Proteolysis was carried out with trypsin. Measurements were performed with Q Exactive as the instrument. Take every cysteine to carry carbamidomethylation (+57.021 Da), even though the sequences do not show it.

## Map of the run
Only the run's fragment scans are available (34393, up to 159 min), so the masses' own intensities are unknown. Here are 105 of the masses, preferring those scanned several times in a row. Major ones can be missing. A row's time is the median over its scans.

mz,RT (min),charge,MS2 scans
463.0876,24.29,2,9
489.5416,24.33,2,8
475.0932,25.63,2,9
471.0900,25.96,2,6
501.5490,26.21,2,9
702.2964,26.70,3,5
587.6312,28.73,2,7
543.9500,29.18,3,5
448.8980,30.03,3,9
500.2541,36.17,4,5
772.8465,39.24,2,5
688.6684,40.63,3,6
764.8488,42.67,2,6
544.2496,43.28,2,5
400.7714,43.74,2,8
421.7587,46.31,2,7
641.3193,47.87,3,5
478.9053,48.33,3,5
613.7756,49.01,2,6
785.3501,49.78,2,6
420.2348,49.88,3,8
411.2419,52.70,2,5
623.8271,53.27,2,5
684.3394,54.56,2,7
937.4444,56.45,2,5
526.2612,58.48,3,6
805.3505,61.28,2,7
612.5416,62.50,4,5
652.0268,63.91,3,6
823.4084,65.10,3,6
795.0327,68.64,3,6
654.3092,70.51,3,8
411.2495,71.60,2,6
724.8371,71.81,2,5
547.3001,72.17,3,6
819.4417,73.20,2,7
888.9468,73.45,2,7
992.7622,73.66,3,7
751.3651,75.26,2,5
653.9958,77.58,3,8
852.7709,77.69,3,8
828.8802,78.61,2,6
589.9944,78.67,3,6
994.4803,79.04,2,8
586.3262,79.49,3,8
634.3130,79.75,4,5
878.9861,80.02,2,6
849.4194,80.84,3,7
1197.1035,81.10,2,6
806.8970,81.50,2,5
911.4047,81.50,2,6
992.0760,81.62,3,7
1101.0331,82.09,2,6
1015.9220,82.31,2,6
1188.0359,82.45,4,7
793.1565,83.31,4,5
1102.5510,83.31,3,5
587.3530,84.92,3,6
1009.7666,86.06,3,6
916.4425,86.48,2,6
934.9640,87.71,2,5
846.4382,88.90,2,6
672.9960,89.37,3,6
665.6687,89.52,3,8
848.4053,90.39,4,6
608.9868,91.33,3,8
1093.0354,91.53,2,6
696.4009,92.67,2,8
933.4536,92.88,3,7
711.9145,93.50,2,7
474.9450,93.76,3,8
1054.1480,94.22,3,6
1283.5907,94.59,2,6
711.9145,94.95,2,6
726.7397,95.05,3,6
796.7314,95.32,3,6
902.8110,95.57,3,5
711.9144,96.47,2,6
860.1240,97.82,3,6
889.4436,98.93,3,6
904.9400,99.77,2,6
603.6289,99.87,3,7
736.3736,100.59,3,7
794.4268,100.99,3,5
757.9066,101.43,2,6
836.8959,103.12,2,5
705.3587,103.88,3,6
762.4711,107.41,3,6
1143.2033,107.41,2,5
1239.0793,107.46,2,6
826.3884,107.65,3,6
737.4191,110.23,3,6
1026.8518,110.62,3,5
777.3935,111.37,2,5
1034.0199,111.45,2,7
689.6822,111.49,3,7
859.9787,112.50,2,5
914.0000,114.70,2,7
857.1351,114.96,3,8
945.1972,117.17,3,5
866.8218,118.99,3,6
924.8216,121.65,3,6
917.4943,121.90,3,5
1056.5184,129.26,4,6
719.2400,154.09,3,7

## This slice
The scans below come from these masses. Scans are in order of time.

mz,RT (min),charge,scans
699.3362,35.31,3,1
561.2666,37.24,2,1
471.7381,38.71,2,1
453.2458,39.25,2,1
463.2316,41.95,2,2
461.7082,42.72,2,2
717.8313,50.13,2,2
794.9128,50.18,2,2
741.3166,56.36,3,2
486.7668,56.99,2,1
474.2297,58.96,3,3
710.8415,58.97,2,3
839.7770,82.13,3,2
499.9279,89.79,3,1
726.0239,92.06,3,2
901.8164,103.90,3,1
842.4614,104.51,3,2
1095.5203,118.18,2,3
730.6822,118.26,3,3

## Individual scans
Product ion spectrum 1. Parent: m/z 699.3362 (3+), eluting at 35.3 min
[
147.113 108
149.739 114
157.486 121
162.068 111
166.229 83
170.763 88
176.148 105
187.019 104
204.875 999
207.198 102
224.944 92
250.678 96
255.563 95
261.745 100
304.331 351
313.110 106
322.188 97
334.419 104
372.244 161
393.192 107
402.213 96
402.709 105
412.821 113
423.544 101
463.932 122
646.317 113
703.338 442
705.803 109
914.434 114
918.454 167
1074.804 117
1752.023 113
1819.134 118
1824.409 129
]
Proposed peptide: RETTGTGPNTYNENETIAK
Confidence in the match: fairly high, 90%
Fragment assignments:
[
147.113 108 y1
149.739 114 unassigned
157.486 121 unassigned
162.068 111 unassigned
166.229 83 unassigned
170.763 88 unassigned
176.148 105 unassigned
187.019 104 unassigned
204.875 999 unassigned
207.198 102 unassigned
224.944 92 unassigned
250.678 96 unassigned
255.563 95 unassigned
261.745 100 unassigned
304.331 351 unassigned
313.110 106 unassigned
322.188 97 unassigned
334.419 104 unassigned
372.244 161 unassigned
393.192 107 unassigned
402.213 96 unassigned
402.709 105 y7(2+)
412.821 113 unassigned
423.544 101 unassigned
463.932 122 unassigned
646.317 113 b6
703.338 442 b7
705.803 109 unassigned
914.434 114 b9
918.454 167 y8
1074.804 117 unassigned
1752.023 113 unassigned
1819.134 118 unassigned
1824.409 129 unassigned
]

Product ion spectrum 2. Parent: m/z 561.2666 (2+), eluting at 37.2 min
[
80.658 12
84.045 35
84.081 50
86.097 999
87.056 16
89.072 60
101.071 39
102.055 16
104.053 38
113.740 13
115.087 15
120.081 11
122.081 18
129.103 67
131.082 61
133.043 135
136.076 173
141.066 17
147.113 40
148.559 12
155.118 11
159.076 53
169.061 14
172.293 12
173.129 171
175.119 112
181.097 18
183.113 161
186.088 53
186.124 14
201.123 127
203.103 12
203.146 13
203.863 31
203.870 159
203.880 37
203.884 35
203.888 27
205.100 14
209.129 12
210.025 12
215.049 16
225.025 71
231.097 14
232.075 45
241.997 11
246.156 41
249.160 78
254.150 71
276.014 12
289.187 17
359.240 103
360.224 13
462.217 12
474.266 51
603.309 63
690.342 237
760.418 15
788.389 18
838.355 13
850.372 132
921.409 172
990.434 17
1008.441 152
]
Proposed peptide: ISACSEDLAR
Confidence in the match: high, 99%
Fragment assignments:
[
80.658 12 unassigned
84.045 35 Imm-E-H2O
84.081 50 unassigned
86.097 999 Imm-L/I
87.056 16 unassigned
89.072 60 unassigned
101.071 39 unassigned
102.055 16 Imm-E
104.053 38 unassigned
113.740 13 unassigned
115.087 15 unassigned
120.081 11 unassigned
122.081 18 unassigned
129.103 67 unassigned
131.082 61 SA-CO internal
133.043 135 Imm-C(cam)
136.076 173 unassigned
141.066 17 SA-H2O internal
147.113 40 unassigned
148.559 12 unassigned
155.118 11 unassigned
159.076 53 SA internal
169.061 14 unassigned
172.293 12 unassigned
173.129 171 a2
175.119 112 y1
181.097 18 unassigned
183.113 161 b2-H2O
186.088 53 unassigned
186.124 14 unassigned
201.123 127 b2
203.103 12 unassigned
203.146 13 unassigned
203.863 31 unassigned
203.870 159 unassigned
203.880 37 unassigned
203.884 35 unassigned
203.888 27 unassigned
205.100 14 unassigned
209.129 12 unassigned
210.025 12 unassigned
215.049 16 unassigned
225.025 71 unassigned
231.097 14 unassigned
232.075 45 AC internal
241.997 11 unassigned
246.156 41 y2
249.160 78 unassigned
254.150 71 b3-H2O
276.014 12 unassigned
289.187 17 unassigned
359.240 103 y3
360.224 13 unassigned
462.217 12 unassigned
474.266 51 y4
603.309 63 y5
690.342 237 y6
760.418 15 unassigned
788.389 18 unassigned
838.355 13 unassigned
850.372 132 y7
921.409 172 y8
990.434 17 y9-H2O
1008.441 152 y9
]

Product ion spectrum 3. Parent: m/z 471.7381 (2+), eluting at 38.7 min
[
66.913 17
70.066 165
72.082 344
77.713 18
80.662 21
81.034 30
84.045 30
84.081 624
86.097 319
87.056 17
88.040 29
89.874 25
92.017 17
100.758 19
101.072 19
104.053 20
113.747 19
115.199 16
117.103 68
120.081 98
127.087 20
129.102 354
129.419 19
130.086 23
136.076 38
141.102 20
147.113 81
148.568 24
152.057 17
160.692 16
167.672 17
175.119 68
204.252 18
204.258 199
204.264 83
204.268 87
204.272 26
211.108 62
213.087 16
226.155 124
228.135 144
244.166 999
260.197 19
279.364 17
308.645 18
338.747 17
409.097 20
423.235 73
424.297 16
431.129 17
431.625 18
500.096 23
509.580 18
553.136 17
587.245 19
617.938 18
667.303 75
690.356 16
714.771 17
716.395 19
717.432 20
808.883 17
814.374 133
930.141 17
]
Proposed peptide: KFEDFTR
Confidence in the match: fairly high, 85%
Fragment assignments:
[
66.913 17 unassigned
70.066 165 unassigned
72.082 344 unassigned
77.713 18 unassigned
80.662 21 unassigned
81.034 30 unassigned
84.045 30 Imm-E-H2O
84.081 624 Imm-K-NH3
86.097 319 unassigned
87.056 17 unassigned
88.040 29 Imm-D
89.874 25 unassigned
92.017 17 unassigned
100.758 19 unassigned
101.072 19 unassigned
104.053 20 unassigned
113.747 19 unassigned
115.199 16 unassigned
117.103 68 unassigned
120.081 98 Imm-F
127.087 20 unassigned
129.102 354 unassigned
129.419 19 unassigned
130.086 23 unassigned
136.076 38 unassigned
141.102 20 unassigned
147.113 81 unassigned
148.568 24 unassigned
152.057 17 unassigned
160.692 16 unassigned
167.672 17 unassigned
175.119 68 y1
204.252 18 unassigned
204.258 199 unassigned
204.264 83 unassigned
204.268 87 unassigned
204.272 26 unassigned
211.108 62 unassigned
213.087 16 unassigned
226.155 124 unassigned
228.135 144 unassigned
244.166 999 unassigned
260.197 19 unassigned
279.364 17 unassigned
308.645 18 unassigned
338.747 17 unassigned
409.097 20 unassigned
423.235 73 y3
424.297 16 unassigned
431.129 17 unassigned
431.625 18 unassigned
500.096 23 unassigned
509.580 18 unassigned
553.136 17 unassigned
587.245 19 unassigned
617.938 18 unassigned
667.303 75 b5
690.356 16 unassigned
714.771 17 unassigned
716.395 19 unassigned
717.432 20 unassigned
808.883 17 unassigned
814.374 133 y6
930.141 17 unassigned
]

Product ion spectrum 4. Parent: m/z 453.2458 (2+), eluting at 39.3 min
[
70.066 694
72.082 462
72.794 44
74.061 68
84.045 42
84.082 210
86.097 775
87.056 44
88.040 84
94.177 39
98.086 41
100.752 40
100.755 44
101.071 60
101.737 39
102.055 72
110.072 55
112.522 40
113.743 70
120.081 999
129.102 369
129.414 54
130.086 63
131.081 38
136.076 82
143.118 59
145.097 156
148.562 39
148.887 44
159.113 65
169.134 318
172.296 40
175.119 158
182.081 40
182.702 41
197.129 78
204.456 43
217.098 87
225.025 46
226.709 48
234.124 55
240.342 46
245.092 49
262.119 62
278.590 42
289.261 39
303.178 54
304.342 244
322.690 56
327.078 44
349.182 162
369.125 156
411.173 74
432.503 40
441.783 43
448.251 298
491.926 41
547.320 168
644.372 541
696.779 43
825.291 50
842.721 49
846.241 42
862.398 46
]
Proposed peptide: FNPVVSSR
Confidence in the match: fairly high, 85%
Fragment assignments:
[
70.066 694 Imm-P
72.082 462 Imm-V
72.794 44 unassigned
74.061 68 unassigned
84.045 42 unassigned
84.082 210 unassigned
86.097 775 unassigned
87.056 44 Imm-N
88.040 84 unassigned
94.177 39 unassigned
98.086 41 unassigned
100.752 40 unassigned
100.755 44 unassigned
101.071 60 unassigned
101.737 39 unassigned
102.055 72 unassigned
110.072 55 unassigned
112.522 40 unassigned
113.743 70 unassigned
120.081 999 Imm-F
129.102 369 unassigned
129.414 54 unassigned
130.086 63 unassigned
131.081 38 unassigned
136.076 82 unassigned
143.118 59 unassigned
145.097 156 unassigned
148.562 39 unassigned
148.887 44 unassigned
159.113 65 unassigned
169.134 318 PV-CO internal
172.296 40 unassigned
175.119 158 y1
182.081 40 unassigned
182.702 41 unassigned
197.129 78 PV internal
204.456 43 unassigned
217.098 87 unassigned
225.025 46 unassigned
226.709 48 unassigned
234.124 55 a2
240.342 46 unassigned
245.092 49 b2-NH3
262.119 62 b2
278.590 42 unassigned
289.261 39 unassigned
303.178 54 unassigned
304.342 244 unassigned
322.690 56 y6(2+)
327.078 44 unassigned
349.182 162 y3
369.125 156 unassigned
411.173 74 unassigned
432.503 40 unassigned
441.783 43 unassigned
448.251 298 y4
491.926 41 unassigned
547.320 168 y5
644.372 541 y6
696.779 43 unassigned
825.291 50 unassigned
842.721 49 unassigned
846.241 42 unassigned
862.398 46 unassigned
]

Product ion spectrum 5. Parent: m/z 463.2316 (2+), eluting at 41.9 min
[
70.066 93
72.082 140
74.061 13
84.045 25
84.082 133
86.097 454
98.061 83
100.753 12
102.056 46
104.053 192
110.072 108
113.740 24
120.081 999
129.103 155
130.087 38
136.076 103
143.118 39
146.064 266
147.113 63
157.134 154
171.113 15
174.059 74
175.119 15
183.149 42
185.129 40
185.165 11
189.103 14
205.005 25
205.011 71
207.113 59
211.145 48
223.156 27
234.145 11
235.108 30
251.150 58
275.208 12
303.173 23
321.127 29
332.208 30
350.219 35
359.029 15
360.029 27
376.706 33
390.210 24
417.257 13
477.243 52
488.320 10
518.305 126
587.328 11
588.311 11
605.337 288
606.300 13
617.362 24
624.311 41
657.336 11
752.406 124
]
Proposed peptide: [Acetyl]-MFSKSQR
Confidence in the match: fairly high, 90%
Fragment assignments:
[
70.066 93 unassigned
72.082 140 unassigned
74.061 13 unassigned
84.045 25 Imm-Q-NH3
84.082 133 Imm-K-NH3
86.097 454 unassigned
98.061 83 unassigned
100.753 12 unassigned
102.056 46 unassigned
104.053 192 Imm-M
110.072 108 unassigned
113.740 24 unassigned
120.081 999 Imm-F
129.103 155 unassigned
130.087 38 unassigned
136.076 103 unassigned
143.118 39 unassigned
146.064 266 a1
147.113 63 unassigned
157.134 154 unassigned
171.113 15 unassigned
174.059 74 b1
175.119 15 y1
183.149 42 unassigned
185.129 40 unassigned
185.165 11 unassigned
189.103 14 unassigned
205.005 25 unassigned
205.011 71 unassigned
207.113 59 FS-CO internal
211.145 48 unassigned
223.156 27 unassigned
234.145 11 unassigned
235.108 30 FS internal
251.150 58 unassigned
275.208 12 unassigned
303.173 23 unassigned
321.127 29 b2
332.208 30 unassigned
350.219 35 unassigned
359.029 15 unassigned
360.029 27 unassigned
376.706 33 y6(2+)
390.210 24 y3
417.257 13 unassigned
477.243 52 unassigned
488.320 10 unassigned
518.305 126 y4
587.328 11 y5-H2O
588.311 11 y5-NH3
605.337 288 y5
606.300 13 unassigned
617.362 24 unassigned
624.311 41 unassigned
657.336 11 unassigned
752.406 124 y6
]

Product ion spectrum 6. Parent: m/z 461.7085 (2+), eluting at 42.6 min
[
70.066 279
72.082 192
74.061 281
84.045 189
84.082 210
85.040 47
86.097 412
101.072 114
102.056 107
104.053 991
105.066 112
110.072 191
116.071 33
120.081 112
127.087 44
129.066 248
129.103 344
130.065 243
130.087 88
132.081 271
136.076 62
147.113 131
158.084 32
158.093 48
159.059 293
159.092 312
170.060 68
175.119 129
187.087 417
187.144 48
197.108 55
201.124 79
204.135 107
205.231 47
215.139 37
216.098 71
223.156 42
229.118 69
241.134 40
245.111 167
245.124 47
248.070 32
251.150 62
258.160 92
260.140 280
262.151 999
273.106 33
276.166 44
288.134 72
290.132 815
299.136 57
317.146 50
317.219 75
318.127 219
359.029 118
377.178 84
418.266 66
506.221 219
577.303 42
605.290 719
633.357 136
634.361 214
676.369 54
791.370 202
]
Proposed peptide: MWVEDSR
Confidence in the match: high, 99%
Fragment assignments:
[
70.066 279 unassigned
72.082 192 Imm-V
74.061 281 unassigned
84.045 189 Imm-E-H2O
84.082 210 unassigned
85.040 47 unassigned
86.097 412 unassigned
101.072 114 unassigned
102.056 107 Imm-E
104.053 991 Imm-M
105.066 112 unassigned
110.072 191 unassigned
116.071 33 unassigned
120.081 112 unassigned
127.087 44 unassigned
129.066 248 unassigned
129.103 344 unassigned
130.065 243 unassigned
130.087 88 unassigned
132.081 271 unassigned
136.076 62 unassigned
147.113 131 unassigned
158.084 32 unassigned
158.093 48 y1-NH3
159.059 293 unassigned
159.092 312 Imm-W
170.060 68 unassigned
175.119 129 y1
187.087 417 unassigned
187.144 48 unassigned
197.108 55 unassigned
201.124 79 VE-CO internal
204.135 107 unassigned
205.231 47 unassigned
215.139 37 unassigned
216.098 71 unassigned
223.156 42 unassigned
229.118 69 VE internal
241.134 40 unassigned
245.111 167 unassigned
245.124 47 y2-NH3
248.070 32 unassigned
251.150 62 unassigned
258.160 92 unassigned
260.140 280 unassigned
262.151 999 y2
273.106 33 unassigned
276.166 44 unassigned
288.134 72 unassigned
290.132 815 a2
299.136 57 unassigned
317.146 50 unassigned
317.219 75 unassigned
318.127 219 b2
359.029 118 unassigned
377.178 84 y3
418.266 66 unassigned
506.221 219 y4
577.303 42 unassigned
605.290 719 y5
633.357 136 unassigned
634.361 214 unassigned
676.369 54 unassigned
791.370 202 y6
]

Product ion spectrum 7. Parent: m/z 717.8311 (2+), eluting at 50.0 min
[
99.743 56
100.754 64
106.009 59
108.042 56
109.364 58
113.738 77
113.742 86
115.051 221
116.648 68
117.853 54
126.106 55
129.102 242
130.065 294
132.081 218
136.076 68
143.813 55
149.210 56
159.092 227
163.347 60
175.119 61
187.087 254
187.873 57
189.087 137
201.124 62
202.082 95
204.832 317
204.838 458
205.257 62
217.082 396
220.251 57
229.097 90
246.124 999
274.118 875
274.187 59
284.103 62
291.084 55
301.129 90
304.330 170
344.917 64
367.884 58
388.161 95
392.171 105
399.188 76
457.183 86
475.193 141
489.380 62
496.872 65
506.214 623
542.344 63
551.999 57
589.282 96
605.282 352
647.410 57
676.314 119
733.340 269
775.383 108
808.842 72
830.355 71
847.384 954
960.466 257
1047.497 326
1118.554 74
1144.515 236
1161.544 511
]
Proposed peptide: SWNSLNQVNCGR
Confidence in the match: high, 99%
Fragment assignments:
[
99.743 56 unassigned
100.754 64 unassigned
106.009 59 unassigned
108.042 56 unassigned
109.364 58 unassigned
113.738 77 unassigned
113.742 86 unassigned
115.051 221 unassigned
116.648 68 unassigned
117.853 54 unassigned
126.106 55 unassigned
129.102 242 unassigned
130.065 294 unassigned
132.081 218 unassigned
136.076 68 unassigned
143.813 55 unassigned
149.210 56 unassigned
159.092 227 Imm-W
163.347 60 unassigned
175.119 61 y1
187.087 254 unassigned
187.873 57 unassigned
189.087 137 unassigned
201.124 62 SL internal
202.082 95 NS internal
204.832 317 unassigned
204.838 458 unassigned
205.257 62 unassigned
217.082 396 unassigned
220.251 57 unassigned
229.097 90 unassigned
246.124 999 a2
274.118 875 b2
274.187 59 unassigned
284.103 62 unassigned
291.084 55 unassigned
301.129 90 WN internal
304.330 170 unassigned
344.917 64 unassigned
367.884 58 unassigned
388.161 95 b3
392.171 105 y3
399.188 76 unassigned
457.183 86 b4-H2O
475.193 141 b4
489.380 62 unassigned
496.872 65 unassigned
506.214 623 y4
542.344 63 unassigned
551.999 57 unassigned
589.282 96 unassigned
605.282 352 y5
647.410 57 unassigned
676.314 119 unassigned
733.340 269 y6
775.383 108 unassigned
808.842 72 unassigned
830.355 71 y7-NH3
847.384 954 y7
960.466 257 y8
1047.497 326 y9
1118.554 74 unassigned
1144.515 236 y10-NH3
1161.544 511 y10
]

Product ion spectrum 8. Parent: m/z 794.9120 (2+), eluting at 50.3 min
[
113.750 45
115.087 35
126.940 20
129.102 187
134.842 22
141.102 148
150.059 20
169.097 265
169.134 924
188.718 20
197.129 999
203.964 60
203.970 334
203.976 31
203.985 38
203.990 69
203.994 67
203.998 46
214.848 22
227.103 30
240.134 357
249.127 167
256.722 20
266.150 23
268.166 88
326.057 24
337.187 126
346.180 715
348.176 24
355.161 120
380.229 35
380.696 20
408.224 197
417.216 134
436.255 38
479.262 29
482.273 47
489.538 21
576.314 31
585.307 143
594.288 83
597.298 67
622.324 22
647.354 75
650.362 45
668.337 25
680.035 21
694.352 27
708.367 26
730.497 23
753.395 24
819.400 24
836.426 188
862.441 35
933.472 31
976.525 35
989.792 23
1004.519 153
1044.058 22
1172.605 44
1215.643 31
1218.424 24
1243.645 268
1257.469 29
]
Proposed peptide: GGKPEQPAAPAPAAPVM
Confidence in the match: high, 99%
Fragment assignments:
[
113.750 45 unassigned
115.087 35 unassigned
126.940 20 unassigned
129.102 187 unassigned
134.842 22 unassigned
141.102 148 unassigned
150.059 20 y1
169.097 265 unassigned
169.134 924 unassigned
188.718 20 unassigned
197.129 999 unassigned
203.964 60 unassigned
203.970 334 unassigned
203.976 31 unassigned
203.985 38 unassigned
203.990 69 unassigned
203.994 67 unassigned
203.998 46 unassigned
214.848 22 unassigned
227.103 30 unassigned
240.134 357 PAA internal
249.127 167 y2
256.722 20 unassigned
266.150 23 PAP internal
268.166 88 APV internal
326.057 24 unassigned
337.187 126 PAAP internal
346.180 715 y3
348.176 24 unassigned
355.161 120 PEQ internal
380.229 35 unassigned
380.696 20 unassigned
408.224 197 PAAPA internal
417.216 134 y4
436.255 38 PAAPV internal
479.262 29 unassigned
482.273 47 unassigned
489.538 21 unassigned
576.314 31 unassigned
585.307 143 y6
594.288 83 PEQPAA internal
597.298 67 b6
622.324 22 b14(2+)
647.354 75 unassigned
650.362 45 unassigned
668.337 25 unassigned
680.035 21 unassigned
694.352 27 b7
708.367 26 unassigned
730.497 23 unassigned
753.395 24 y8
819.400 24 b9-NH3
836.426 188 b9
862.441 35 unassigned
933.472 31 b10
976.525 35 a11
989.792 23 unassigned
1004.519 153 b11
1044.058 22 unassigned
1172.605 44 b13
1215.643 31 a14
1218.424 24 unassigned
1243.645 268 b14
1257.469 29 unassigned
]

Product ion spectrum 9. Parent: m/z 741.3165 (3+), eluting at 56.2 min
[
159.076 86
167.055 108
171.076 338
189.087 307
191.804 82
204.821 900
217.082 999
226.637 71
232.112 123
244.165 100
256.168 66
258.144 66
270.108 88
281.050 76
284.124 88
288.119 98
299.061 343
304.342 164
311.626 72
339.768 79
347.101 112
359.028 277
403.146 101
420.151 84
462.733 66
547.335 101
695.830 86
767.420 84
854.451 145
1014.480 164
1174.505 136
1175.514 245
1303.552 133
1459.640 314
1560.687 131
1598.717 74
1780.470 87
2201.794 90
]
Proposed peptide: TDADCVTGVECCSGYFRPK
Confidence in the match: high, 99%
Fragment assignments:
[
159.076 86 TG internal
167.055 108 unassigned
171.076 338 unassigned
189.087 307 a2
191.804 82 unassigned
204.821 900 unassigned
217.082 999 b2
226.637 71 unassigned
232.112 123 unassigned
244.165 100 y2
256.168 66 unassigned
258.144 66 VTG internal
270.108 88 b3-H2O
281.050 76 unassigned
284.124 88 unassigned
288.119 98 b3
299.061 343 unassigned
304.342 164 unassigned
311.626 72 unassigned
339.768 79 unassigned
347.101 112 ADC internal
359.028 277 unassigned
403.146 101 b4
420.151 84 unassigned
462.733 66 unassigned
547.335 101 y4
695.830 86 unassigned
767.420 84 y6
854.451 145 y7
1014.480 164 y8
1174.505 136 y9
1175.514 245 unassigned
1303.552 133 y10
1459.640 314 y12
1560.687 131 y13
1598.717 74 unassigned
1780.470 87 unassigned
2201.794 90 unassigned
]

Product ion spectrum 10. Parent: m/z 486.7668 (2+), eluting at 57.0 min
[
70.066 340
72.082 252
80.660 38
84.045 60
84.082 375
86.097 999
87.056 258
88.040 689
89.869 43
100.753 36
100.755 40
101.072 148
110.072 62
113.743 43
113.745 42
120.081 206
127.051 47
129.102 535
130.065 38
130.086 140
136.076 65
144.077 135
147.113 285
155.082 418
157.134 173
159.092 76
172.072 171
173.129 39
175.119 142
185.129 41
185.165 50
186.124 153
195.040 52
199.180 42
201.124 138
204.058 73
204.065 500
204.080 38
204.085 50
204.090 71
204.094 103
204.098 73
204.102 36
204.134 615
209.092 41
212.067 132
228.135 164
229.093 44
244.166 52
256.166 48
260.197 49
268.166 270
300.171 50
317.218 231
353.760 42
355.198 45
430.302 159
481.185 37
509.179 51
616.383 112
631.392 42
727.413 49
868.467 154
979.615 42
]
Proposed peptide: NGGQWLIGK
Confidence in the match: high, 99%
Fragment assignments:
[
70.066 340 unassigned
72.082 252 unassigned
80.660 38 unassigned
84.045 60 Imm-Q-NH3
84.082 375 Imm-K-NH3
86.097 999 Imm-L/I
87.056 258 a1
88.040 689 unassigned
89.869 43 unassigned
100.753 36 unassigned
100.755 40 unassigned
101.072 148 Imm-Q
110.072 62 unassigned
113.743 43 unassigned
113.745 42 unassigned
120.081 206 unassigned
127.051 47 unassigned
129.102 535 y1-H2O
130.065 38 unassigned
130.086 140 y1-NH3
136.076 65 unassigned
144.077 135 a2
147.113 285 y1
155.082 418 unassigned
157.134 173 unassigned
159.092 76 Imm-W
172.072 171 b2
173.129 39 unassigned
175.119 142 unassigned
185.129 41 unassigned
185.165 50 unassigned
186.124 153 y2-H2O
195.040 52 unassigned
199.180 42 unassigned
201.124 138 unassigned
204.058 73 unassigned
204.065 500 unassigned
204.080 38 unassigned
204.085 50 unassigned
204.090 71 unassigned
204.094 103 unassigned
204.098 73 unassigned
204.102 36 unassigned
204.134 615 y2
209.092 41 unassigned
212.067 132 b3-NH3
228.135 164 unassigned
229.093 44 b3
244.166 52 unassigned
256.166 48 unassigned
260.197 49 unassigned
268.166 270 unassigned
300.171 50 unassigned
317.218 231 y3
353.760 42 unassigned
355.198 45 unassigned
430.302 159 y4
481.185 37 unassigned
509.179 51 unassigned
616.383 112 y5
631.392 42 unassigned
727.413 49 y6-NH3
868.467 154 unassigned
979.615 42 unassigned
]

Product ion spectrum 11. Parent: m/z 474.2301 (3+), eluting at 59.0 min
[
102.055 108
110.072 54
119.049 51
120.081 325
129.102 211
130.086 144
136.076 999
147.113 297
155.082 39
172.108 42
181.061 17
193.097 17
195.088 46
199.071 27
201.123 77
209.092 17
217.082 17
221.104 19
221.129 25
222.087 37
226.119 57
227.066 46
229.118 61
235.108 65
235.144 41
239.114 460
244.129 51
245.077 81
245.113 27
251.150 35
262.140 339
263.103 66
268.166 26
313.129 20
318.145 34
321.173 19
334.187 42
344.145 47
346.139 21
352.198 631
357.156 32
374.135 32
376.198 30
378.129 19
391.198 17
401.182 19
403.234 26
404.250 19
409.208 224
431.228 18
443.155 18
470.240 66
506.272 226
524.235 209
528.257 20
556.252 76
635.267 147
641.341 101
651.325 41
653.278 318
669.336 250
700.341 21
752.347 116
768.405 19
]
Proposed peptide: THLPGYVEDFDK
Confidence in the match: high, 99%
Fragment assignments:
[
102.055 108 Imm-E
110.072 54 Imm-H
119.049 51 unassigned
120.081 325 Imm-F
129.102 211 y1-H2O
130.086 144 y1-NH3
136.076 999 Imm-Y
147.113 297 y1
155.082 39 PG internal
172.108 42 unassigned
181.061 17 unassigned
193.097 17 unassigned
195.088 46 unassigned
199.071 27 unassigned
201.123 77 VE-CO internal
209.092 17 unassigned
217.082 17 ED-CO internal
221.104 19 b2-H2O
221.129 25 unassigned
222.087 37 unassigned
226.119 57 unassigned
227.066 46 ED-H2O internal
229.118 61 VE internal
235.108 65 DF-CO internal
235.144 41 unassigned
239.114 460 b2
244.129 51 y2-H2O
245.077 81 ED internal
245.113 27 y2-NH3
251.150 35 HL internal
262.140 339 y2
263.103 66 DF internal
268.166 26 LPG internal
313.129 20 unassigned
318.145 34 PGY internal
321.173 19 unassigned
334.187 42 b3-H2O
344.145 47 VED internal
346.139 21 unassigned
352.198 631 b3
357.156 32 unassigned
374.135 32 unassigned
376.198 30 unassigned
378.129 19 DFD internal
391.198 17 y3-H2O
401.182 19 unassigned
403.234 26 unassigned
404.250 19 unassigned
409.208 224 y3
431.228 18 LPGY internal
443.155 18 unassigned
470.240 66 unassigned
506.272 226 b5
524.235 209 y4
528.257 20 unassigned
556.252 76 unassigned
635.267 147 y5-H2O
641.341 101 a6
651.325 41 b6-H2O
653.278 318 y5
669.336 250 b6
700.341 21 unassigned
752.347 116 y6
768.405 19 b7
]

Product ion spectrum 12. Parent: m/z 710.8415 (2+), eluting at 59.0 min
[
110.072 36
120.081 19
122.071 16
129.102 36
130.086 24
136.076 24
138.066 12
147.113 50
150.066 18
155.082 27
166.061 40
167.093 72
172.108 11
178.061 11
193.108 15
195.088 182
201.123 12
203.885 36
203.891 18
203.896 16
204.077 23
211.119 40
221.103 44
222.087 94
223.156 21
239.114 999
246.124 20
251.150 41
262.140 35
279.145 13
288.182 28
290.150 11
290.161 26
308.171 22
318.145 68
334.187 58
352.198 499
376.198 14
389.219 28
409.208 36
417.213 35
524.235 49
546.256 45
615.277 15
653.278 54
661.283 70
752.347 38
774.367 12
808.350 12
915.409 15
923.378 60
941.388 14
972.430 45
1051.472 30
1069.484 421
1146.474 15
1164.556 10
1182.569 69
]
Same neutral mass as scan 11, in a different charge state and at about the same time. Shared peaks include scan 11's b2, b3, y1, y2, y3, y4, y5 and y6.
Proposed peptide: THLPGYVEDFDK
Confidence in the match: high, 99%
Fragment assignments:
[
110.072 36 Imm-H
120.081 19 Imm-F
122.071 16 unassigned
129.102 36 y1-H2O
130.086 24 y1-NH3
136.076 24 Imm-Y
138.066 12 unassigned
147.113 50 y1
150.066 18 unassigned
155.082 27 PG internal
166.061 40 unassigned
167.093 72 unassigned
172.108 11 unassigned
178.061 11 unassigned
193.108 15 unassigned
195.088 182 unassigned
201.123 12 unassigned
203.885 36 unassigned
203.891 18 unassigned
203.896 16 unassigned
204.077 23 unassigned
211.119 40 a2
221.103 44 b2-H2O
222.087 94 unassigned
223.156 21 HL-CO internal
239.114 999 b2
246.124 20 unassigned
251.150 41 HL internal
262.140 35 y2
279.145 13 unassigned
288.182 28 unassigned
290.150 11 unassigned
290.161 26 unassigned
308.171 22 unassigned
318.145 68 PGY internal
334.187 58 b3-H2O
352.198 499 b3
376.198 14 unassigned
389.219 28 unassigned
409.208 36 y3
417.213 35 PGYV internal
524.235 49 y4
546.256 45 PGYVE internal
615.277 15 unassigned
653.278 54 y5
661.283 70 PGYVED internal
752.347 38 y6
774.367 12 unassigned
808.350 12 unassigned
915.409 15 y7
923.378 60 unassigned
941.388 14 unassigned
972.430 45 y8
1051.472 30 y9-H2O
1069.484 421 y9
1146.474 15 unassigned
1164.556 10 y10-H2O
1182.569 69 y10
]

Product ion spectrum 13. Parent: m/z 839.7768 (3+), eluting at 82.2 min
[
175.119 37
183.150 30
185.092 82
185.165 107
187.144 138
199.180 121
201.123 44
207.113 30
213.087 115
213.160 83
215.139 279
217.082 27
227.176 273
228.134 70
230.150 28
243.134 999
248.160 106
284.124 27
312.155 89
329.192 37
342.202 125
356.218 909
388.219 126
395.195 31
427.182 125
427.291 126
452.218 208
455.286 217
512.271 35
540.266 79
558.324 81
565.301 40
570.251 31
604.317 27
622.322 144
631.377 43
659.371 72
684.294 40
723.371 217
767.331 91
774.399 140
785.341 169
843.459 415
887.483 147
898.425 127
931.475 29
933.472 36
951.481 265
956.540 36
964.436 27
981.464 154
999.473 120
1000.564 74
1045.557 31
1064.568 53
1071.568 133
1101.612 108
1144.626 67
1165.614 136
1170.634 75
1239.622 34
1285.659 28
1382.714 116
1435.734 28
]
Proposed peptide: IELVPNKDDNTLTILDTGIGM[Oxidation]TK
Confidence in the match: high, 99%
Fragment assignments:
[
175.119 37 unassigned
183.150 30 unassigned
185.092 82 unassigned
185.165 107 LV-CO internal
187.144 138 unassigned
199.180 121 IL-CO internal
201.123 44 unassigned
207.113 30 unassigned
213.087 115 unassigned
213.160 83 LV internal
215.139 279 a2
217.082 27 DT internal
227.176 273 IL internal
228.134 70 GIG internal
230.150 28 y2-H2O
243.134 999 b2
248.160 106 y2
284.124 27 unassigned
312.155 89 unassigned
329.192 37 unassigned
342.202 125 ELV internal
356.218 909 b3
388.219 126 y4-CH4SO
395.195 31 y3
427.182 125 unassigned
427.291 126 a4
452.218 208 y4
455.286 217 b4
512.271 35 unassigned
540.266 79 unassigned
558.324 81 y6-CH4SO
565.301 40 y5
570.251 31 PNKDD internal
604.317 27 y6-H2O
622.322 144 y6
631.377 43 unassigned
659.371 72 y7-CH4SO
684.294 40 PNKDDN internal
723.371 217 y7
767.331 91 unassigned
774.399 140 y8-CH4SO
785.341 169 unassigned
843.459 415 unassigned
887.483 147 y9-CH4SO
898.425 127 unassigned
931.475 29 unassigned
933.472 36 y9-H2O
951.481 265 y9
956.540 36 unassigned
964.436 27 unassigned
981.464 154 unassigned
999.473 120 unassigned
1000.564 74 y10-CH4SO
1045.557 31 unassigned
1064.568 53 y10
1071.568 133 unassigned
1101.612 108 y11-CH4SO
1144.626 67 unassigned
1165.614 136 y11
1170.634 75 unassigned
1239.622 34 b11
1285.659 28 unassigned
1382.714 116 unassigned
1435.734 28 b13-H2O
]

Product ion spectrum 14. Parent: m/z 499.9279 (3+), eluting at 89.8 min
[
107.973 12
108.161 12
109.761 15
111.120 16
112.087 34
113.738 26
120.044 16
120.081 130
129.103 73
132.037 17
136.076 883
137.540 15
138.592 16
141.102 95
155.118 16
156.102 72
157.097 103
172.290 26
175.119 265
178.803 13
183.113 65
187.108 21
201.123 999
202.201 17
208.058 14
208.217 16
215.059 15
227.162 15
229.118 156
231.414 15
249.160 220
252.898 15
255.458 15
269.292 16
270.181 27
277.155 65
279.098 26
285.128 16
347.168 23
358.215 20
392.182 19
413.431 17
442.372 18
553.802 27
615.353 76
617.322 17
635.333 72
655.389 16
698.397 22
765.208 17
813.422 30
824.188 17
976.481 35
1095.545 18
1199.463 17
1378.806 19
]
Proposed peptide: DLYLYDVLRGDR
Confidence in the match: fairly high, 90%
Fragment assignments:
[
107.973 12 unassigned
108.161 12 unassigned
109.761 15 unassigned
111.120 16 unassigned
112.087 34 Imm-R-NH3
113.738 26 unassigned
120.044 16 unassigned
120.081 130 unassigned
129.103 73 unassigned
132.037 17 unassigned
136.076 883 Imm-Y
137.540 15 unassigned
138.592 16 unassigned
141.102 95 unassigned
155.118 16 unassigned
156.102 72 unassigned
157.097 103 unassigned
172.290 26 unassigned
175.119 265 y1
178.803 13 unassigned
183.113 65 unassigned
187.108 21 unassigned
201.123 999 a2
202.201 17 unassigned
208.058 14 unassigned
208.217 16 unassigned
215.059 15 unassigned
227.162 15 unassigned
229.118 156 b2
231.414 15 unassigned
249.160 220 LY-CO internal
252.898 15 unassigned
255.458 15 unassigned
269.292 16 unassigned
270.181 27 unassigned
277.155 65 LY internal
279.098 26 YD internal
285.128 16 unassigned
347.168 23 y3
358.215 20 y6(2+)
392.182 19 b3
413.431 17 unassigned
442.372 18 unassigned
553.802 27 y9(2+)
615.353 76 unassigned
617.322 17 unassigned
635.333 72 y10(2+)
655.389 16 unassigned
698.397 22 y6-NH3
765.208 17 unassigned
813.422 30 y7-NH3
824.188 17 unassigned
976.481 35 y8-NH3
1095.545 18 unassigned
1199.463 17 unassigned
1378.806 19 unassigned
]

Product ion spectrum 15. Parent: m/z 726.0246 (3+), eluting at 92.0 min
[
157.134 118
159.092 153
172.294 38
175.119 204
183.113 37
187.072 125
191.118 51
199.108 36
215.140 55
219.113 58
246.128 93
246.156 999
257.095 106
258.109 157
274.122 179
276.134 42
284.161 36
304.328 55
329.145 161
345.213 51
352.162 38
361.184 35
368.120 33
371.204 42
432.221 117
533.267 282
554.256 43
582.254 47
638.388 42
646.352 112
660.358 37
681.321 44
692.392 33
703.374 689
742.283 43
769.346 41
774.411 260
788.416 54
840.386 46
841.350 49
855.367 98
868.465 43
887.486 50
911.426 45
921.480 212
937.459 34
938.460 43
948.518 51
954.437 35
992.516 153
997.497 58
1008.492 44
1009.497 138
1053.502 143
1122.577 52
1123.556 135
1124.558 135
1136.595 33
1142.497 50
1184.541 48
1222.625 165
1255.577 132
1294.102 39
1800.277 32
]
Proposed peptide: ICTLDDHVVMAFAGLTADAR
Confidence in the match: high, 99%
Fragment assignments:
[
157.134 118 unassigned
159.092 153 unassigned
172.294 38 unassigned
175.119 204 y1
183.113 37 unassigned
187.072 125 AD internal
191.118 51 AF-CO internal
199.108 36 unassigned
215.140 55 TL internal
219.113 58 AF internal
246.128 93 a2
246.156 999 y2
257.095 106 unassigned
258.109 157 ADA internal
274.122 179 b2
276.134 42 FAG internal
284.161 36 unassigned
304.328 55 unassigned
329.145 161 unassigned
345.213 51 unassigned
352.162 38 DHV internal
361.184 35 y3
368.120 33 DDH internal
371.204 42 unassigned
432.221 117 y4
533.267 282 y5
554.256 43 unassigned
582.254 47 unassigned
638.388 42 unassigned
646.352 112 y6
660.358 37 unassigned
681.321 44 unassigned
692.392 33 unassigned
703.374 689 y7
742.283 43 unassigned
769.346 41 unassigned
774.411 260 y8
788.416 54 unassigned
840.386 46 unassigned
841.350 49 unassigned
855.367 98 b7
868.465 43 unassigned
887.486 50 unassigned
911.426 45 unassigned
921.480 212 y9
937.459 34 unassigned
938.460 43 unassigned
948.518 51 unassigned
954.437 35 b8
992.516 153 y10
997.497 58 unassigned
1008.492 44 unassigned
1009.497 138 unassigned
1053.502 143 b9
1122.577 52 unassigned
1123.556 135 y11
1124.558 135 y11+i
1136.595 33 unassigned
1142.497 50 unassigned
1184.541 48 b10
1222.625 165 y12
1255.577 132 b11
1294.102 39 unassigned
1800.277 32 unassigned
]

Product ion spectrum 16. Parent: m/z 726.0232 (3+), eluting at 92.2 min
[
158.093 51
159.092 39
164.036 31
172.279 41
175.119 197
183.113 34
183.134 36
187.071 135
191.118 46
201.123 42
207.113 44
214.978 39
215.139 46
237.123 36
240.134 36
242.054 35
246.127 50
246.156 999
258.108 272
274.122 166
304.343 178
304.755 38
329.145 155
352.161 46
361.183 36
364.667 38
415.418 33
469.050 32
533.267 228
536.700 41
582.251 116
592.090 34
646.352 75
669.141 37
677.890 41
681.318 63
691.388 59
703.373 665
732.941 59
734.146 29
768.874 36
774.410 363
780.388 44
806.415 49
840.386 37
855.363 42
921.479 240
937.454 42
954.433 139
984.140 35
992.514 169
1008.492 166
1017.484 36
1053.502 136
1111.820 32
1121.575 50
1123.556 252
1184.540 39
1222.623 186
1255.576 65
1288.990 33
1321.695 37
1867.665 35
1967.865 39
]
Same precursor as scan 15 and at about the same time. The peaks in common include scan 15's y5, y6, y7, y8, y9, y10, y11 and y12.
Proposed peptide: ICTLDDHVVMAFAGLTADAR
Confidence in the match: high, 99%
Fragment assignments:
[
158.093 51 y1-NH3
159.092 39 unassigned
164.036 31 unassigned
172.279 41 unassigned
175.119 197 y1
183.113 34 unassigned
183.134 36 unassigned
187.071 135 AD internal
191.118 46 unassigned
201.123 42 unassigned
207.113 44 unassigned
214.978 39 unassigned
215.139 46 TL internal
237.123 36 unassigned
240.134 36 unassigned
242.054 35 unassigned
246.127 50 a2
246.156 999 y2
258.108 272 ADA internal
274.122 166 b2
304.343 178 unassigned
304.755 38 unassigned
329.145 155 unassigned
352.161 46 DHV internal
361.183 36 y3
364.667 38 unassigned
415.418 33 unassigned
469.050 32 unassigned
533.267 228 y5
536.700 41 unassigned
582.251 116 unassigned
592.090 34 unassigned
646.352 75 y6
669.141 37 unassigned
677.890 41 unassigned
681.318 63 unassigned
691.388 59 unassigned
703.373 665 y7
732.941 59 unassigned
734.146 29 unassigned
768.874 36 unassigned
774.410 363 y8
780.388 44 unassigned
806.415 49 unassigned
840.386 37 unassigned
855.363 42 b7
921.479 240 y9
937.454 42 unassigned
954.433 139 b8
984.140 35 unassigned
992.514 169 y10
1008.492 166 unassigned
1017.484 36 unassigned
1053.502 136 b9
1111.820 32 unassigned
1121.575 50 unassigned
1123.556 252 y11
1184.540 39 b10
1222.623 186 y12
1255.576 65 b11
1288.990 33 unassigned
1321.695 37 y13
1867.665 35 unassigned
1967.865 39 unassigned
]

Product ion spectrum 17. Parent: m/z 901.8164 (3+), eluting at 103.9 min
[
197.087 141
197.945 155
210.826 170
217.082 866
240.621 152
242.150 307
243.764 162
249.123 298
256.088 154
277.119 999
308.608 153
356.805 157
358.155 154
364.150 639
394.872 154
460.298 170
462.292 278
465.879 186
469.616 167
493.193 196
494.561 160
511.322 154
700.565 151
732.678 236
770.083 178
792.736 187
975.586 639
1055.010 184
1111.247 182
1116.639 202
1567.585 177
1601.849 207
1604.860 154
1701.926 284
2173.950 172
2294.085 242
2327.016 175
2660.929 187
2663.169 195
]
Proposed peptide: TDFEVGILQVYDGYKPFIGVTTLK
Confidence in the match: fairly high, 90%
Fragment assignments:
[
197.087 141 unassigned
197.945 155 unassigned
210.826 170 unassigned
217.082 866 b2
240.621 152 unassigned
242.150 307 unassigned
243.764 162 unassigned
249.123 298 unassigned
256.088 154 unassigned
277.119 999 unassigned
308.608 153 unassigned
356.805 157 unassigned
358.155 154 unassigned
364.150 639 b3
394.872 154 unassigned
460.298 170 unassigned
462.292 278 y4
465.879 186 unassigned
469.616 167 unassigned
493.193 196 b4
494.561 160 unassigned
511.322 154 unassigned
700.565 151 unassigned
732.678 236 unassigned
770.083 178 unassigned
792.736 187 unassigned
975.586 639 y9
1055.010 184 unassigned
1111.247 182 unassigned
1116.639 202 unassigned
1567.585 177 unassigned
1601.849 207 y14
1604.860 154 unassigned
1701.926 284 unassigned
2173.950 172 unassigned
2294.085 242 unassigned
2327.016 175 unassigned
2660.929 187 unassigned
2663.169 195 unassigned
]

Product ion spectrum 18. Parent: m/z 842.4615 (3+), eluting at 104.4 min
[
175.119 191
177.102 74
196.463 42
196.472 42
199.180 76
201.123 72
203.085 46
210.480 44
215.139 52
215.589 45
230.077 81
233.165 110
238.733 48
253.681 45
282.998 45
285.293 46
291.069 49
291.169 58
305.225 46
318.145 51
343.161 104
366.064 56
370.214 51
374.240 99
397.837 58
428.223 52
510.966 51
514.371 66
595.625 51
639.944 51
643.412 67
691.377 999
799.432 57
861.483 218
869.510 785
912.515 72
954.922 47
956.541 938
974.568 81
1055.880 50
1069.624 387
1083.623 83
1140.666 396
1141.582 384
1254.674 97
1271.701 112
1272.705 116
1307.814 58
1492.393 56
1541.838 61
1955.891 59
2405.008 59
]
Proposed peptide: LLREGETINDLMALSPEEILLR
Confidence in the match: high, 99%
Fragment assignments:
[
175.119 191 y1
177.102 74 unassigned
196.463 42 unassigned
196.472 42 unassigned
199.180 76 a2
201.123 72 LS internal
203.085 46 MA internal
210.480 44 unassigned
215.139 52 TI internal
215.589 45 unassigned
230.077 81 ND internal
233.165 110 unassigned
238.733 48 unassigned
253.681 45 unassigned
282.998 45 unassigned
285.293 46 unassigned
291.069 49 unassigned
291.169 58 unassigned
305.225 46 unassigned
318.145 51 unassigned
343.161 104 IND internal
366.064 56 unassigned
370.214 51 unassigned
374.240 99 unassigned
397.837 58 unassigned
428.223 52 unassigned
510.966 51 unassigned
514.371 66 y4
595.625 51 unassigned
639.944 51 unassigned
643.412 67 y5
691.377 999 unassigned
799.432 57 b7
861.483 218 unassigned
869.510 785 y7
912.515 72 b8
954.922 47 unassigned
956.541 938 y8
974.568 81 unassigned
1055.880 50 unassigned
1069.624 387 y9
1083.623 83 unassigned
1140.666 396 y10
1141.582 384 b10
1254.674 97 b11
1271.701 112 y11
1272.705 116 y11+i
1307.814 58 unassigned
1492.393 56 unassigned
1541.838 61 unassigned
1955.891 59 unassigned
2405.008 59 unassigned
]

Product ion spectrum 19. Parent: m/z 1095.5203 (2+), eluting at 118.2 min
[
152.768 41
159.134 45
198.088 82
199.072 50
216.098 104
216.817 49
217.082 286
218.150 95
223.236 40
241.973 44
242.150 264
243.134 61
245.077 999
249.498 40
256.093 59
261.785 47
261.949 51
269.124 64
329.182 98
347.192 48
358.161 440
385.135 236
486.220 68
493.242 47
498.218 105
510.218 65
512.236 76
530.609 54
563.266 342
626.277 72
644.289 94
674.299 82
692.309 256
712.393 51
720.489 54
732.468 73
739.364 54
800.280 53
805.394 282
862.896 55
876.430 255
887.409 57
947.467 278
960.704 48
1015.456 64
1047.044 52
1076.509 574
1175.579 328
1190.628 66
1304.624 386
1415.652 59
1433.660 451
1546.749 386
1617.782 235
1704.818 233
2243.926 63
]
Proposed peptide: DELQSALEEVEAALESEEAK
Confidence in the match: high, 99%
Fragment assignments:
[
152.768 41 unassigned
159.134 45 unassigned
198.088 82 QS-H2O internal
199.072 50 unassigned
216.098 104 QS internal
216.817 49 unassigned
217.082 286 a2
218.150 95 y2
223.236 40 unassigned
241.973 44 unassigned
242.150 264 LQ internal
243.134 61 EL internal
245.077 999 b2
249.498 40 unassigned
256.093 59 unassigned
261.785 47 unassigned
261.949 51 unassigned
269.124 64 unassigned
329.182 98 y3-H2O
347.192 48 y3
358.161 440 b3
385.135 236 unassigned
486.220 68 b4
493.242 47 unassigned
498.218 105 unassigned
510.218 65 unassigned
512.236 76 unassigned
530.609 54 unassigned
563.266 342 y5
626.277 72 b6-H2O
644.289 94 b6
674.299 82 y6-H2O
692.309 256 y6
712.393 51 unassigned
720.489 54 unassigned
732.468 73 unassigned
739.364 54 b7-H2O
800.280 53 unassigned
805.394 282 y7
862.896 55 unassigned
876.430 255 y8
887.409 57 unassigned
947.467 278 y9
960.704 48 unassigned
1015.456 64 b9
1047.044 52 unassigned
1076.509 574 y10
1175.579 328 y11
1190.628 66 unassigned
1304.624 386 y12
1415.652 59 y13-H2O
1433.660 451 y13
1546.749 386 y14
1617.782 235 y15
1704.818 233 y16
2243.926 63 unassigned
]

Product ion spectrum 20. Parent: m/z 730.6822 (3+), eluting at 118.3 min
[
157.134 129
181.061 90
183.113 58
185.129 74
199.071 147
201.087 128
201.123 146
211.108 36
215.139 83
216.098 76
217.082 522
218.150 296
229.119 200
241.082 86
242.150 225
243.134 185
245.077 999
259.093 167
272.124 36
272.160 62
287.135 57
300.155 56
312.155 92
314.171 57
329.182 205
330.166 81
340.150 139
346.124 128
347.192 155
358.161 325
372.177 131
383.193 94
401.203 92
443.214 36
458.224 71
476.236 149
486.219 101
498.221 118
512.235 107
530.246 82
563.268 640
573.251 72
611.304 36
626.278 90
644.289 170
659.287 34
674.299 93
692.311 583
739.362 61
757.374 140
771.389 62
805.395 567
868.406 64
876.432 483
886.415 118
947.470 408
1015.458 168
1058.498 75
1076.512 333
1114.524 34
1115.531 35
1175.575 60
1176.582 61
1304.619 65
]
The same neutral mass as scan 19, at another charge and at about the same time. Recurring here: scan 19's y5, y6, y7, y8, y9, y10, y11 and y12.
Proposed peptide: DELQSALEEVEAALESEEAK
Confidence in the match: high, 99%
Fragment assignments:
[
157.134 129 AL-CO internal
181.061 90 unassigned
183.113 58 unassigned
185.129 74 AL internal
199.071 147 unassigned
201.087 128 EA internal
201.123 146 y2-NH3
211.108 36 EV-H2O internal
215.139 83 EL-CO internal
216.098 76 QS internal
217.082 522 a2
218.150 296 y2
229.119 200 EV internal
241.082 86 EE-H2O internal
242.150 225 LQ internal
243.134 185 EL internal
245.077 999 b2
259.093 167 EE internal
272.124 36 EAA internal
272.160 62 SAL internal
287.135 57 QSA internal
300.155 56 VEA internal
312.155 92 unassigned
314.171 57 ALE internal
329.182 205 y3-H2O
330.166 81 a3
340.150 139 b3-H2O
346.124 128 ESE internal
347.192 155 y3
358.161 325 b3
372.177 131 LEE internal
383.193 94 unassigned
401.203 92 SALE internal
443.214 36 ALEE internal
458.224 71 y4-H2O
476.236 149 y4
486.219 101 b4
498.221 118 unassigned
512.235 107 unassigned
530.246 82 y10-NH3(2+)
563.268 640 y5
573.251 72 b5
611.304 36 unassigned
626.278 90 b6-H2O
644.289 170 b6
659.287 34 unassigned
674.299 93 y6-H2O
692.311 583 y6
739.362 61 b7-H2O
757.374 140 b7
771.389 62 unassigned
805.395 567 y7
868.406 64 b8-H2O
876.432 483 y8
886.415 118 b8
947.470 408 y9
1015.458 168 b9
1058.498 75 y10-H2O
1076.512 333 y10
1114.524 34 b10
1115.531 35 b10+i
1175.575 60 y11
1176.582 61 y11+i
1304.619 65 y12
]

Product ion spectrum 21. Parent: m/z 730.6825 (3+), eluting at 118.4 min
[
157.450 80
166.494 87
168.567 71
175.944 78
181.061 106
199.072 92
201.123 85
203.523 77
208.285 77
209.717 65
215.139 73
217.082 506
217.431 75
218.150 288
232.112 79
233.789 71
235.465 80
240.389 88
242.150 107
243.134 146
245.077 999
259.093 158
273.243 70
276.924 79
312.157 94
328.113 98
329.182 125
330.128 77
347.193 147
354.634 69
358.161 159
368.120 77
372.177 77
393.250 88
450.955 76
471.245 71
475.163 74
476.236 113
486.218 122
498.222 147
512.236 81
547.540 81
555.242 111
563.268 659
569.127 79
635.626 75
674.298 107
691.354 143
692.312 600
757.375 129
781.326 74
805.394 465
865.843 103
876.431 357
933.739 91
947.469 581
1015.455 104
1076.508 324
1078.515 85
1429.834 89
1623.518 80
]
The same neutral mass as scan 19, in a different charge state and at about the same time. The peaks in common include scan 19's y2, y3, y5, y6, y7, y8, y9 and y10.
Proposed peptide: DELQSALEEVEAALESEEAK
Confidence in the match: high, 99%
Fragment assignments:
[
157.450 80 unassigned
166.494 87 unassigned
168.567 71 unassigned
175.944 78 unassigned
181.061 106 unassigned
199.072 92 unassigned
201.123 85 y2-NH3
203.523 77 unassigned
208.285 77 unassigned
209.717 65 unassigned
215.139 73 EL-CO internal
217.082 506 a2
217.431 75 unassigned
218.150 288 y2
232.112 79 unassigned
233.789 71 unassigned
235.465 80 unassigned
240.389 88 unassigned
242.150 107 LQ internal
243.134 146 EL internal
245.077 999 b2
259.093 158 EE internal
273.243 70 unassigned
276.924 79 unassigned
312.157 94 unassigned
328.113 98 unassigned
329.182 125 y3-H2O
330.128 77 EEA internal
347.193 147 y3
354.634 69 unassigned
358.161 159 b3
368.120 77 unassigned
372.177 77 LEE internal
393.250 88 unassigned
450.955 76 unassigned
471.245 71 LEEV internal
475.163 74 unassigned
476.236 113 y4
486.218 122 b4
498.222 147 unassigned
512.236 81 unassigned
547.540 81 unassigned
555.242 111 b5-H2O
563.268 659 y5
569.127 79 unassigned
635.626 75 unassigned
674.298 107 y6-H2O
691.354 143 unassigned
692.312 600 y6
757.375 129 b7
781.326 74 unassigned
805.394 465 y7
865.843 103 unassigned
876.431 357 y8
933.739 91 unassigned
947.469 581 y9
1015.455 104 b9
1076.508 324 y10
1078.515 85 unassigned
1429.834 89 unassigned
1623.518 80 unassigned
]

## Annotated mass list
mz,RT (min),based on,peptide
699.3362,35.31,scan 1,RETTGTGPNTYNENETIAK
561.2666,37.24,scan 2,ISACSEDLAR
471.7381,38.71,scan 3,KFEDFTR
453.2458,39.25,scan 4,FNPVVSSR
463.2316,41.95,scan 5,[Acetyl]-MFSKSQR
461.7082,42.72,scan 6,MWVEDSR
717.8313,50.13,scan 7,SWNSLNQVNCGR
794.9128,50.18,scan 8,GGKPEQPAAPAPAAPVM
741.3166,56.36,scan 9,TDADCVTGVECCSGYFRPK
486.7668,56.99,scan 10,NGGQWLIGK
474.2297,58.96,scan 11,THLPGYVEDFDK
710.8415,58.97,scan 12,THLPGYVEDFDK
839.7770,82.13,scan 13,IELVPNKDDNTLTILDTGIGM[Oxidation]TK
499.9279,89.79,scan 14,DLYLYDVLRGDR
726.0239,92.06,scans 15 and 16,ICTLDDHVVMAFAGLTADAR
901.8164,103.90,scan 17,TDFEVGILQVYDGYKPFIGVTTLK
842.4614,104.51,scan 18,LLREGETINDLMALSPEEILLR
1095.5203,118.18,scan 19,DELQSALEEVEAALESEEAK
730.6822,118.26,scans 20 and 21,DELQSALEEVEAALESEEAK